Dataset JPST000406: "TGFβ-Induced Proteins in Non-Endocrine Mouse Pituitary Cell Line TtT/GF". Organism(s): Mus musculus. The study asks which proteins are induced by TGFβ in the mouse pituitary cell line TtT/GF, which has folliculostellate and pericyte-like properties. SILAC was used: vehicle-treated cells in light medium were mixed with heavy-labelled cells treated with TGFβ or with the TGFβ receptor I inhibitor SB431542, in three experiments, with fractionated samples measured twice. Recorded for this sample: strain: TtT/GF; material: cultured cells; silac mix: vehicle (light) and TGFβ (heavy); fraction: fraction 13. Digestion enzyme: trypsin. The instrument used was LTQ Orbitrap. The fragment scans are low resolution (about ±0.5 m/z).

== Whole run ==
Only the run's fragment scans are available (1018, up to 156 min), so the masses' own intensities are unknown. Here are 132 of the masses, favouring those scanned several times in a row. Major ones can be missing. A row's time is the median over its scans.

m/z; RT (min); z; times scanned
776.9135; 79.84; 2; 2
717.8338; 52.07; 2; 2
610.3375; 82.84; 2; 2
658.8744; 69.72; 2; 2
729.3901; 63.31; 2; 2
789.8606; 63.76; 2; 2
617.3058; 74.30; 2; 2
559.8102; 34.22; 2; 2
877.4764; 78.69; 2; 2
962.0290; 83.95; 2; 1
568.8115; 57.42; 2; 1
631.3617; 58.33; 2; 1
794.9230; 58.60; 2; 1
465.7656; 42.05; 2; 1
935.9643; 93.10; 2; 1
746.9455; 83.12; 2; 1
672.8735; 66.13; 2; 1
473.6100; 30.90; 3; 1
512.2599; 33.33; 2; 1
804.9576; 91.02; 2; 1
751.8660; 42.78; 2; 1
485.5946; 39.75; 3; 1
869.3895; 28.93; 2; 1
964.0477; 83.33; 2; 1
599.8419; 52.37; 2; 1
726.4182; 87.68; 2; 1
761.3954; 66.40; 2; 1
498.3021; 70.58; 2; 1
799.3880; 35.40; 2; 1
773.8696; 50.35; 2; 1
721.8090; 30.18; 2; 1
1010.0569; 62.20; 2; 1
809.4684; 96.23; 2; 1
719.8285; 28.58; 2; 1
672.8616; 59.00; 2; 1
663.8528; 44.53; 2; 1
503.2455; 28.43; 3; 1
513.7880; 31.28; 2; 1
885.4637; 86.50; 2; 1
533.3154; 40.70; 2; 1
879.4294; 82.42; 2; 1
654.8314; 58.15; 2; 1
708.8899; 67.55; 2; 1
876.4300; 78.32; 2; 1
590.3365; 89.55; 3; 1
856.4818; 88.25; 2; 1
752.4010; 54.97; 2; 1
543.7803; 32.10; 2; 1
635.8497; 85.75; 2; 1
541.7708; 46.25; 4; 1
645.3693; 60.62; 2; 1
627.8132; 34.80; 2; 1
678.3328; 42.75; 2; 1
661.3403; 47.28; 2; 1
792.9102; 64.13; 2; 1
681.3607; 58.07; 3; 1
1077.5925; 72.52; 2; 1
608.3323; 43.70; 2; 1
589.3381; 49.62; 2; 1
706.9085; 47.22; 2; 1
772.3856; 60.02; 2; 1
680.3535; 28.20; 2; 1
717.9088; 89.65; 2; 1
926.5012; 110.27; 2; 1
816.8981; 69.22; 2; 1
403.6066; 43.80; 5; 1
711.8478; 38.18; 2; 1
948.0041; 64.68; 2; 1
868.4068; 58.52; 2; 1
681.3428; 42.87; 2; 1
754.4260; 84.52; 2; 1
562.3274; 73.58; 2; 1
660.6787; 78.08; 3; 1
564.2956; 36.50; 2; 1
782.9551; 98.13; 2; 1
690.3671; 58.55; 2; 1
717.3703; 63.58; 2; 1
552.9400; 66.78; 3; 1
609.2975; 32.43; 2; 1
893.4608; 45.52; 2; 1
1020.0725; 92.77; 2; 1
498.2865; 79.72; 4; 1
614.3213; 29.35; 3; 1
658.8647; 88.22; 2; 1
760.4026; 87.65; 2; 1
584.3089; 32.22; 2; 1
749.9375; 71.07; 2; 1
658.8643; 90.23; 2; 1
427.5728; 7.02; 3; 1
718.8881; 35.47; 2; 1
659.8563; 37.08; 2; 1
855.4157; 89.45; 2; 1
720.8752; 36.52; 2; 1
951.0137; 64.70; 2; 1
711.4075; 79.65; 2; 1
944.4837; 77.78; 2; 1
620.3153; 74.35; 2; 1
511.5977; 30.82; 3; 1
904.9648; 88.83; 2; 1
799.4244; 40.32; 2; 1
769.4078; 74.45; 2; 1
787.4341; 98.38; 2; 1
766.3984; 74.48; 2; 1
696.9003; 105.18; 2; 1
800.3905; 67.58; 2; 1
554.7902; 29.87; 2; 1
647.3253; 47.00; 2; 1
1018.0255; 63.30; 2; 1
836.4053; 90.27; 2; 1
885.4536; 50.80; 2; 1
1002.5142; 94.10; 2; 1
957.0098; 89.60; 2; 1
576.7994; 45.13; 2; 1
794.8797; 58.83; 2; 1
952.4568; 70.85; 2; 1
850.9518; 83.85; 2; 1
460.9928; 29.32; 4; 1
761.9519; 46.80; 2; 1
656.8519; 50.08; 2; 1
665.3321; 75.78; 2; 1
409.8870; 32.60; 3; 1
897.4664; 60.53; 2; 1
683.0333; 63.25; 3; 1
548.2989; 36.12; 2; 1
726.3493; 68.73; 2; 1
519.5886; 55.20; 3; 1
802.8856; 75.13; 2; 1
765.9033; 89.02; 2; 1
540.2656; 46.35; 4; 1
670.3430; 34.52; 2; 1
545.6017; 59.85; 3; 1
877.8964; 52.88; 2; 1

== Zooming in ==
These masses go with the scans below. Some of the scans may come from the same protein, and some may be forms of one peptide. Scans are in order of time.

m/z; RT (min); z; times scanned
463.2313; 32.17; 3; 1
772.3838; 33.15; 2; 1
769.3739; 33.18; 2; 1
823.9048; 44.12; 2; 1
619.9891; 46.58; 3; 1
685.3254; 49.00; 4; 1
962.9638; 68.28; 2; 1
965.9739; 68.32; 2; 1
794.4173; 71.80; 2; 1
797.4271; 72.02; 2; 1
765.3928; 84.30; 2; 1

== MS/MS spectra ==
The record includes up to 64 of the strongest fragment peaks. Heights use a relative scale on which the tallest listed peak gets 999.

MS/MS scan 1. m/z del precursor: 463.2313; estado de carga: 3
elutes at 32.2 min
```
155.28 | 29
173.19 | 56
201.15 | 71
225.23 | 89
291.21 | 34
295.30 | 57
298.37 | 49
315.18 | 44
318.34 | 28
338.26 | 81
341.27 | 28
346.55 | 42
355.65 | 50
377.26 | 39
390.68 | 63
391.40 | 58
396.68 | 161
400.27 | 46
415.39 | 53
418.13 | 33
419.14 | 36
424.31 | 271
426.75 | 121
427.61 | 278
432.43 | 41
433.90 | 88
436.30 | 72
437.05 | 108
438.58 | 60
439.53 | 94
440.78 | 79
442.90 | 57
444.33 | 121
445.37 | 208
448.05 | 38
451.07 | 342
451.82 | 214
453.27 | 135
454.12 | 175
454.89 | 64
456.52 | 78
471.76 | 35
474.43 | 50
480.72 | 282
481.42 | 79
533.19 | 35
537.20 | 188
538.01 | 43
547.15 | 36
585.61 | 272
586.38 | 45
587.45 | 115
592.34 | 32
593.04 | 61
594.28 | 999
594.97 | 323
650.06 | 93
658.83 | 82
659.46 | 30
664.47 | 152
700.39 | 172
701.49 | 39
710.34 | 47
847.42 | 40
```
Interpretation: AENLLHDHYGGR[Label:13C(6)]
ID confidence: very strong, 99%
Protein: GDP-fucose protein O-fucosyltransferase 2 (Pofut2, Q8VHI3)
Annotation: a2 at 173.19 | b2 at 201.15 | y3 at 295.30 | b3 at 315.18 | y6(2+) at 355.65 | y7(2+) at 424.31 | y8(2+) at 480.72 | y9(2+) at 537.20 | y10(2+) at 594.28 | y11-H2O(2+) at 650.06 | y11(2+) at 658.83 | y6 at 710.34 | y7 at 847.42

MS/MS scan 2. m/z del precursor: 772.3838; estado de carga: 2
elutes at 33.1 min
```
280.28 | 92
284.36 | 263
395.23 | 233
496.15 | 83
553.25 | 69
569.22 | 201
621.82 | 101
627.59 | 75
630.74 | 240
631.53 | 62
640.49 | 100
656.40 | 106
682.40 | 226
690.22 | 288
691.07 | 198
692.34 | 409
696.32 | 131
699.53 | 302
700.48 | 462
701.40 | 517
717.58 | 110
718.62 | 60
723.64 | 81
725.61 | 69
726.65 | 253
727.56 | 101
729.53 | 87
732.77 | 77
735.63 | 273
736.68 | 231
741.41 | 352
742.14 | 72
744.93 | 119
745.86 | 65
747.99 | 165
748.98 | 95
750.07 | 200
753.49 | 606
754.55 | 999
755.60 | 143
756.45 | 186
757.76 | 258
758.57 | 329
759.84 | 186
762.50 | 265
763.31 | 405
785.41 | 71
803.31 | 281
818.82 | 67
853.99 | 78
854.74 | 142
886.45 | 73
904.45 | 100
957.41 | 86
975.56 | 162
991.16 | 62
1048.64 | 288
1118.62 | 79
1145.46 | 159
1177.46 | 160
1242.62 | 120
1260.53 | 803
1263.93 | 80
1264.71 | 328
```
Interpretation: AAHSEGHITAGLDMK[Label:13C(6)]
ID confidence: very strong, 99%
Protein: T-complex protein 1 subunit beta (Cct2, P80314)
Annotation: b3 at 280.28 | y2 at 284.36 | b5 at 496.15 | b6 at 553.25 | y5 at 569.22 | y6 at 640.49 | b7 at 690.22 | b14(2+) at 696.32 | y13(2+) at 701.40 | y7 at 741.41 | precursor-H2O(2+) at 763.31 | b8-H2O at 785.41 | b8 at 803.31 | b9-H2O at 886.45 | b9 at 904.45 | b10-H2O at 957.41 | b10 at 975.56 | y10 at 1048.64 | b12 at 1145.46 | y11 at 1177.46 | b13-H2O at 1242.62 | b13 at 1260.53 | y12 at 1264.71

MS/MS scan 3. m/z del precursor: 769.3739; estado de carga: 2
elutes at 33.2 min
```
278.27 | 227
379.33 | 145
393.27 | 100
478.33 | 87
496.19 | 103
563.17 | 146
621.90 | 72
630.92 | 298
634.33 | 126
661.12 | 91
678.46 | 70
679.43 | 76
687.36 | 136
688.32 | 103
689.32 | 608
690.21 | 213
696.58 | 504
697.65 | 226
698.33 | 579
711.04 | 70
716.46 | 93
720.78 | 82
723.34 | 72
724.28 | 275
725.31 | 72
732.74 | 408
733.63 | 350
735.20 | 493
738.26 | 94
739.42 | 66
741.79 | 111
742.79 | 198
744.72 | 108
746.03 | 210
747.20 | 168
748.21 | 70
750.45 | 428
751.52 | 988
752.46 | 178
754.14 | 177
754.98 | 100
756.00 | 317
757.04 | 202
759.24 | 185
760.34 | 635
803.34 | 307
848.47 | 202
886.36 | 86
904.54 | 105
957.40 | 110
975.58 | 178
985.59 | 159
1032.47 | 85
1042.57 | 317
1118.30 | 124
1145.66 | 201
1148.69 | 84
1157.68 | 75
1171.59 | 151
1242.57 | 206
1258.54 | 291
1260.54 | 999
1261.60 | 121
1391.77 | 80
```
Relative to scan 2, this peptide measures about 6.02 Da lighter. The peaks in common include that scan's b5, b8, b9, b10, b12, b13 and b14(2+). Shifted by that mass: scan 2's y2 to 278.27, y5 to 563.17, y6 to 634.33, y7 to 735.20, y10 to 1042.57.
Interpretation: AAHSEGHITAGLDMK
ID confidence: very strong, 99%
Protein: T-complex protein 1 subunit beta (Cct2, P80314)
Annotation: y2 at 278.27 | y3 at 393.27 | b5-H2O at 478.33 | b5 at 496.19 | y5 at 563.17 | b13(2+) at 630.92 | y6 at 634.33 | b14(2+) at 696.58 | y13(2+) at 698.33 | y7 at 735.20 | precursor-H2O(2+) at 760.34 | b8 at 803.34 | y8 at 848.47 | b9-H2O at 886.36 | b9 at 904.54 | b10-H2O at 957.40 | b10 at 975.58 | y9 at 985.59 | b11 at 1032.47 | y10 at 1042.57 | b12 at 1145.66 | y11 at 1171.59 | b13-H2O at 1242.57 | y12 at 1258.54 | b13 at 1260.54 | b13 M+1 at 1261.60 | b14 at 1391.77

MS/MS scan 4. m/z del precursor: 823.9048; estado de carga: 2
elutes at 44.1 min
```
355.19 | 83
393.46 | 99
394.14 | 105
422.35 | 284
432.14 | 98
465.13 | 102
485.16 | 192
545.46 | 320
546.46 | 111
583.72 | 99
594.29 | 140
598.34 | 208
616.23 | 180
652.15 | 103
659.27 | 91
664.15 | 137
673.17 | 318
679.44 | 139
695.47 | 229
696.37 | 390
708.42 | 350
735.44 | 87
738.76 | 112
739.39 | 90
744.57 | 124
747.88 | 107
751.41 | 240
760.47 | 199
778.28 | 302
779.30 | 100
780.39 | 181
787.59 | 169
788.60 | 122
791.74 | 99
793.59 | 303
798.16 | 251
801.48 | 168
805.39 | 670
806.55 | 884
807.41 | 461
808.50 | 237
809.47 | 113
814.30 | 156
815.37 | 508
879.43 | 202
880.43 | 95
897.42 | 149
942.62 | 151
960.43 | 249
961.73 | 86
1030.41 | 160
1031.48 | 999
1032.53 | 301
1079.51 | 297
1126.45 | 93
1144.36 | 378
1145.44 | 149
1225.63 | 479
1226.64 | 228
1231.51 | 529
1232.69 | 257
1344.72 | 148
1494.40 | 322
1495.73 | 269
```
Interpretation: AC[Carbamidomethyl]ALSIAESC[Carbamidomethyl]R[Label:13C(6)]PGDK[Label:13C(6)]
ID confidence: very strong, 99%
Protein: Succinate dehydrogenase [ubiquinone] flavoprotein subunit, mitochondrial (Sdha, Q8K2B3)
Annotation: y4 at 422.35 | b5-H2O at 485.16 | b6-H2O at 598.34 | b6 at 616.23 | y12(2+) at 673.17 | y13(2+) at 708.42 | y6 at 744.57 | y8 at 960.43 | y9 at 1031.48 | y9 M+1 at 1032.53 | y10-H2O at 1126.45 | y10 at 1144.36 | y10 M+1 at 1145.44 | b11 at 1225.63 | b11 M+1 at 1226.64 | y11 at 1231.51 | y11 M+1 at 1232.69 | y12 at 1344.72

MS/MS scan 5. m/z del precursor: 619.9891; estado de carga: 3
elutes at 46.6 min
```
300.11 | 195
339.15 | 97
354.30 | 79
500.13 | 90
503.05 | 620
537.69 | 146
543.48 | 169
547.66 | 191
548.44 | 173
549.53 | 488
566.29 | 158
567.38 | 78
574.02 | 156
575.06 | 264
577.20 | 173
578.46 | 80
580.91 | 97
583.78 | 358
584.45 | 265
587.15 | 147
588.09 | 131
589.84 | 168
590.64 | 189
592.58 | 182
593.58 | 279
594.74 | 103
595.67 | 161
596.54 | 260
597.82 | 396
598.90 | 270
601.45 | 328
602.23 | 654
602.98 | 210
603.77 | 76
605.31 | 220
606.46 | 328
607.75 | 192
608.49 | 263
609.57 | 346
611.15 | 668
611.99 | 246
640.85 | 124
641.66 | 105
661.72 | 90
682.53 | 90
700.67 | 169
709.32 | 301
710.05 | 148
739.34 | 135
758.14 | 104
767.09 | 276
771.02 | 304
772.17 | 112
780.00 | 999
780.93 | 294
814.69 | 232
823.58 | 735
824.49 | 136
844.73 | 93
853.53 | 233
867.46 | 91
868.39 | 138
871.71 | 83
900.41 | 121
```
Interpretation: VLLDHGAGINTHSNEFK[Label:13C(6)]
ID confidence: very strong, 99%
Protein: Ankyrin repeat and KH domain containing 1 (Ankhd1, E9PUR0)
Annotation: y2 at 300.11 | y4 or y15-H2O(3+) at 543.48 | y15(3+) at 549.53 | b5 at 578.46 | y12(2+) at 640.85 | y13(2+) at 709.32 | y14(2+) at 767.09 | b15-H2O(2+) at 771.02 | b15(2+) at 780.00 | y15(2+) at 823.58 | b16(2+) at 853.53 | y7 at 868.39

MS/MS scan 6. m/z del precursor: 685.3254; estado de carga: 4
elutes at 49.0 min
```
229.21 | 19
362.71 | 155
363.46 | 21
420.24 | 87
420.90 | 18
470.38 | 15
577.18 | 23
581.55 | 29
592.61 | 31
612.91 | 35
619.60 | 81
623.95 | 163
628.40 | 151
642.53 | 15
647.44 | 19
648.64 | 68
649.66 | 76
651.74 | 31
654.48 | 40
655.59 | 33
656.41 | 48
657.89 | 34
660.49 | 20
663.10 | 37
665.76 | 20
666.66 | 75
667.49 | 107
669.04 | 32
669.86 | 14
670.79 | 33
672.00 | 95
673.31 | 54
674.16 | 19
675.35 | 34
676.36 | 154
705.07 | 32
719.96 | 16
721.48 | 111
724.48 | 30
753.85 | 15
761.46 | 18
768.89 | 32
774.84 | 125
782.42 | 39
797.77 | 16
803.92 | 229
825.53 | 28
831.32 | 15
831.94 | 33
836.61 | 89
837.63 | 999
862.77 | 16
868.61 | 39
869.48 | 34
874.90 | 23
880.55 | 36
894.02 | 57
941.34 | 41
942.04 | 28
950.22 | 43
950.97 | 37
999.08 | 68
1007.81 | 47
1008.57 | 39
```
Interpretation: VETSC[Carbamidomethyl]SQC[Carbamidomethyl]GAHLGHIFDDGPR[Label:13C(6)]PTGK[Label:13C(6)]
ID confidence: very strong, 99%
Protein: Methionine-R-sulfoxide reductase B3, mitochondrial (Msrb3, Q8BU85)
Annotation: y7(2+) at 362.71 | y8(2+) at 420.24 | b5 at 577.18 | b12(2+) at 665.76 | y6 at 667.49 | y12(2+) at 676.36 | y13(2+) at 705.07 | y20(3+) at 721.48 | y7 at 724.48 | y21(3+) at 774.84 | y22(3+) at 803.92 | y23(3+) at 837.63 | y17(2+) at 894.02

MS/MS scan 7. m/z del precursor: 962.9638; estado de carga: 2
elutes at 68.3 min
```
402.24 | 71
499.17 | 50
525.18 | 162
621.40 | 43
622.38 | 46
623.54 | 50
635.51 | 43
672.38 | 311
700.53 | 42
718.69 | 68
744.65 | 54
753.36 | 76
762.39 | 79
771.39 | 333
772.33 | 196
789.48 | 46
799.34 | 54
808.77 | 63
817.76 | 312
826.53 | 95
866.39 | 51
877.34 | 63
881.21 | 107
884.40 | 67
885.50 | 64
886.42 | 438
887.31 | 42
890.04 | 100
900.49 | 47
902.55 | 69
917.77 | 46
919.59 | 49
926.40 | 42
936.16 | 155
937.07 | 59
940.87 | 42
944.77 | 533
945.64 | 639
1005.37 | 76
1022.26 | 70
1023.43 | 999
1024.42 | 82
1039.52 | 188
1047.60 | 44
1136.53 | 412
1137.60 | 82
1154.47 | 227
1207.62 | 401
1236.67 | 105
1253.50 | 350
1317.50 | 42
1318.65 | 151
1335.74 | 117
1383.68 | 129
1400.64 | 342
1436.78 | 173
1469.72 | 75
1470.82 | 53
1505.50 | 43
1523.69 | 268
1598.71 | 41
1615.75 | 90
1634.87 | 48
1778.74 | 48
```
Interpretation: C[Carbamidomethyl]LQSTQAIHDVFSQYK
ID confidence: very strong, 99%
Protein: Actin-histidine N-methyltransferase (Setd3, Q91WC0)
Annotation: b3 at 402.24 | y4 at 525.18 | y5 at 672.38 | y13(2+) at 762.39 | y6 at 771.39 | b7 at 789.48 | y14(2+) at 826.53 | b8-H2O at 884.40 | y7 at 886.42 | y7 M+1 at 887.31 | b15(2+) at 890.04 | b8 at 902.55 | y8-H2O at 1005.37 | y8 at 1023.43 | y8 M+1 at 1024.42 | b9 at 1039.52 | y9 at 1136.53 | y9 M+1 at 1137.60 | b10 at 1154.47 | y10 at 1207.62 | b11-NH3 at 1236.67 | b11 at 1253.50 | y11-NH3 at 1318.65 | y11 at 1335.74 | b12-NH3 at 1383.68 | b12 at 1400.64 | y12 at 1436.78 | b13-H2O at 1469.72 | b13-H2O M+1 at 1470.82 | y13 at 1523.69 | b14-NH3 at 1598.71 | b14 at 1615.75 | y14-NH3 at 1634.87 | b15 at 1778.74

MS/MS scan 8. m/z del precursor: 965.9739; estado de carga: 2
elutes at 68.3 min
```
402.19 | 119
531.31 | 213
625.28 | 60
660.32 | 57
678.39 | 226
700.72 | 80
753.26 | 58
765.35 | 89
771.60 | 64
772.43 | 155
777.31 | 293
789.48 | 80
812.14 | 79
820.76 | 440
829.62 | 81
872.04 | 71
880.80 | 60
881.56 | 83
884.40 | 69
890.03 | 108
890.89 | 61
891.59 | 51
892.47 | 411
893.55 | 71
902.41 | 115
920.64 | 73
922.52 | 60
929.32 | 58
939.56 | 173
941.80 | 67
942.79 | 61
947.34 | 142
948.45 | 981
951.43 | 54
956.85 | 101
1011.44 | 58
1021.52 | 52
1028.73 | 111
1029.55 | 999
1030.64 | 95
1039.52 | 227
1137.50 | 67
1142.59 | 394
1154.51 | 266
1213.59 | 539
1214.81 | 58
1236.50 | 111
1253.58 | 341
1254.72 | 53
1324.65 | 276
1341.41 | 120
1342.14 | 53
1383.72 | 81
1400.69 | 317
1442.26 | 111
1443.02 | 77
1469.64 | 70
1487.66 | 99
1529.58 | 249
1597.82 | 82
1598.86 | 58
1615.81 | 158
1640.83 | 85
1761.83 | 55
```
Relative to scan 7, the neutral mass is about 6.02 Da heavier. Recurring here: that scan's b7, b8, b9, b10, b11, b12, b14 and b15(2+). Moved by the same mass: that scan's y4 to 531.31, y5 to 678.39, y6 to 777.31, y7 to 892.47, y8 to 1029.55.
Interpretation: C[Carbamidomethyl]LQSTQAIHDVFSQYK[Label:13C(6)]
ID confidence: very strong, 99%
Protein: Actin-histidine N-methyltransferase (Setd3, Q91WC0)
Annotation: b3 at 402.19 | y4 at 531.31 | y5-H2O at 660.32 | y5 at 678.39 | y13(2+) at 765.35 | b7-NH3 at 772.43 | y6 at 777.31 | b7 at 789.48 | y14(2+) at 829.62 | b8-H2O at 884.40 | b15(2+) at 890.03 | y7 at 892.47 | y7 M+1 at 893.55 | b8 at 902.41 | precursor-H2O(2+) at 956.85 | b9-H2O at 1021.52 | y8 at 1029.55 | y8 M+1 at 1030.64 | b9 at 1039.52 | b10-NH3 at 1137.50 | y9 at 1142.59 | b10 at 1154.51 | y10 at 1213.59 | b11-NH3 at 1236.50 | b11 at 1253.58 | b11 M+1 at 1254.72 | y11-NH3 at 1324.65 | b12-NH3 at 1383.72 | b12 at 1400.69 | b13-H2O at 1469.64 | b13 at 1487.66 | b14-H2O at 1597.82 | b14 at 1615.81 | y14-NH3 at 1640.83 | b15-NH3 at 1761.83

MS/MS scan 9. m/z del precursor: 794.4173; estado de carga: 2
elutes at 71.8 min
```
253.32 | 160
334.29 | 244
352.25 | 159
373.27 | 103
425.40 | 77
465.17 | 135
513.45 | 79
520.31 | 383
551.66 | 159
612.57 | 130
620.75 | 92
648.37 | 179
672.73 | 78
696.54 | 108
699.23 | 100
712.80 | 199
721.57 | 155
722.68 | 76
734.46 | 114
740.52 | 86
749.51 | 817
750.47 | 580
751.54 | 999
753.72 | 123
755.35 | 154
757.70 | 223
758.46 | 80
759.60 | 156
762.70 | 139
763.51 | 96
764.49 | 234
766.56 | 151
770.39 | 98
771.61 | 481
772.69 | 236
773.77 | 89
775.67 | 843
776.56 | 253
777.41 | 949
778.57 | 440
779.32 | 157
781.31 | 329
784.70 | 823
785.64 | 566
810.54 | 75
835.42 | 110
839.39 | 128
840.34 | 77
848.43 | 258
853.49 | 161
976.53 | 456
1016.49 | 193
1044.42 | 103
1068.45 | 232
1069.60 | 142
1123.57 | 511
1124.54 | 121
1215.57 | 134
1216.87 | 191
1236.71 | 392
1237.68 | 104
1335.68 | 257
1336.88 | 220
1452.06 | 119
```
Interpretation: HDVLFQVTQFPTR
ID confidence: very strong, 99%
Protein: Chondroitin sulfate proteoglycan 4 (Cspg4, Q8VHY0)
Annotation: b3-H2O at 334.29 | b3 at 352.25 | y3 at 373.27 | b4 at 465.17 | y4 at 520.31 | y5 at 648.37 | y6 at 749.51 | b7 at 839.39 | b7 M+1 at 840.34 | y7 at 848.43 | y8 at 976.53 | b9 at 1068.45 | b9 M+1 at 1069.60 | y9 at 1123.57 | y9 M+1 at 1124.54 | b10 at 1215.57 | y10 at 1236.71 | y10 M+1 at 1237.68 | y11 at 1335.68 | y11 M+1 at 1336.88

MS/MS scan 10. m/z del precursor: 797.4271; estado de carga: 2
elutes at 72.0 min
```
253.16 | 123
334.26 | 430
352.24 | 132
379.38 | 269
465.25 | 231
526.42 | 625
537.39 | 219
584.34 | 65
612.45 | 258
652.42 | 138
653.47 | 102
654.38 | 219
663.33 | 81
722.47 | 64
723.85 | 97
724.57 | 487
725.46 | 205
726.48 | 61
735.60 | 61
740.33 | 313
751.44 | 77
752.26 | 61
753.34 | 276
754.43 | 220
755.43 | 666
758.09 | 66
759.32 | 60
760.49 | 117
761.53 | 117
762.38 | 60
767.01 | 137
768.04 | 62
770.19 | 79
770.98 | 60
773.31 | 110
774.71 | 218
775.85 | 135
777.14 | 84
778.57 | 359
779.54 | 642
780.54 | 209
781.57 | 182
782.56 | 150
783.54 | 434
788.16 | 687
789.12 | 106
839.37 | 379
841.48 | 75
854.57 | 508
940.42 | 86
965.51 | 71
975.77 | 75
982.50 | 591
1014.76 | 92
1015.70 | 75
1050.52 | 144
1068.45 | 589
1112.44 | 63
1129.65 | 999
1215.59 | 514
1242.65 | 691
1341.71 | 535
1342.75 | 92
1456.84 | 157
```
Against scan 9, this peptide measures about 6.02 Da heavier. Recurring here: that scan's b3, b4, b7, b9 and b10. Moved by the same mass: scan 9's y3 to 379.38, y4 to 526.42, y5 to 654.38, y6 to 755.43, y7 to 854.57.
Interpretation: HDVLFQVTQFPTR[Label:13C(6)]
ID confidence: very strong, 99%
Protein: Chondroitin sulfate proteoglycan 4 (Cspg4, Q8VHY0)
Annotation: b2 at 253.16 | b3-H2O at 334.26 | b3 at 352.24 | y3 at 379.38 | b4 at 465.25 | y4 at 526.42 | a5 at 584.34 | b5 at 612.45 | y5 at 654.38 | b6-H2O at 722.47 | b6 at 740.33 | y6 at 755.43 | precursor-H2O(2+) at 788.16 | b7 at 839.37 | y7 at 854.57 | b8 at 940.42 | y8-NH3 at 965.51 | y8 at 982.50 | b9-H2O at 1050.52 | b9 at 1068.45 | y9-NH3 at 1112.44 | y9 at 1129.65 | b10 at 1215.59 | y10 at 1242.65 | y11 at 1341.71 | y11 M+1 at 1342.75 | y12 at 1456.84

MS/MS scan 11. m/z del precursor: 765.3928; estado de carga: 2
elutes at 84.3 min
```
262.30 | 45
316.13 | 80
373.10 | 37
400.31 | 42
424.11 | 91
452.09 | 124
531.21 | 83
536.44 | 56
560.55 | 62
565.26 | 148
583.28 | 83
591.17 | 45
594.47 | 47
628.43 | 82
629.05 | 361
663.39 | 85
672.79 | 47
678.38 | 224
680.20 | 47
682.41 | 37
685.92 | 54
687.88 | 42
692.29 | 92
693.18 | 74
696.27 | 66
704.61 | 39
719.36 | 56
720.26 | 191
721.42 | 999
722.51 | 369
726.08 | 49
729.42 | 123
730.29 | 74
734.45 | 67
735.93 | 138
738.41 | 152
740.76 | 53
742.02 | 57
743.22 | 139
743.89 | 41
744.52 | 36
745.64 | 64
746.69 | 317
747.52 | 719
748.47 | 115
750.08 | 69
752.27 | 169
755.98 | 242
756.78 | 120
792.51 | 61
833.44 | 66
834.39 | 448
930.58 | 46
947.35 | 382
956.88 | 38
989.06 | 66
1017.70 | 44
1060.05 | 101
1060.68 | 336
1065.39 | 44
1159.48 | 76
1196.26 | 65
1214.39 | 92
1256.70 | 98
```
Interpretation: LGEDAPNSSVLNSVK
ID confidence: strong, 90%
Protein: Iodothyronine deiodinase (Dio2, Q9QXV5)
Annotation: y3-NH3 at 316.13 | b6-H2O at 565.26 | b6 at 583.28 | y7-NH3 at 729.42 | y7-NH3 M+1 at 730.29 | y7 at 746.69 | y8 at 833.44 | y9-NH3 at 930.58 | y9 at 947.35 | b11-H2O at 1065.39 | a13 at 1256.70

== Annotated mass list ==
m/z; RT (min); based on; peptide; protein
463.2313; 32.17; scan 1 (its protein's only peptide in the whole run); AENLLHDHYGGR[Label:13C(6)]; Pofut2 (rests on one peptide)
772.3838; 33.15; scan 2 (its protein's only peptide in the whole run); AAHSEGHITAGLDMK[Label:13C(6)]; Cct2 (rests on one peptide)
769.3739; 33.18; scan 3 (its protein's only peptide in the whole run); AAHSEGHITAGLDMK; Cct2 (rests on one peptide)
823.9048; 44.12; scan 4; AC[Carbamidomethyl]ALSIAESC[Carbamidomethyl]R[Label:13C(6)]PGDK[Label:13C(6)]; Sdha
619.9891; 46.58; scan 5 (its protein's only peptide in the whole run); VLLDHGAGINTHSNEFK[Label:13C(6)]; Ankhd1 (rests on one peptide)
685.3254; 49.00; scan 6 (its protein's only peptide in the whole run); VETSC[Carbamidomethyl]SQC[Carbamidomethyl]GAHLGHIFDDGPR[Label:13C(6)]PTGK[Label:13C(6)]; Msrb3 (rests on one peptide)
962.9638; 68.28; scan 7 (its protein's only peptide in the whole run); C[Carbamidomethyl]LQSTQAIHDVFSQYK; Setd3 (rests on one peptide)
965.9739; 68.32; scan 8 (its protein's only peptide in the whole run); C[Carbamidomethyl]LQSTQAIHDVFSQYK[Label:13C(6)]; Setd3 (rests on one peptide)
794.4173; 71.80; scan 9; HDVLFQVTQFPTR; Cspg4
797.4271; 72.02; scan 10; HDVLFQVTQFPTR[Label:13C(6)]; Cspg4
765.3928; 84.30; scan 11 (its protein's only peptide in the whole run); LGEDAPNSSVLNSVK; Dio2 (rests on one peptide)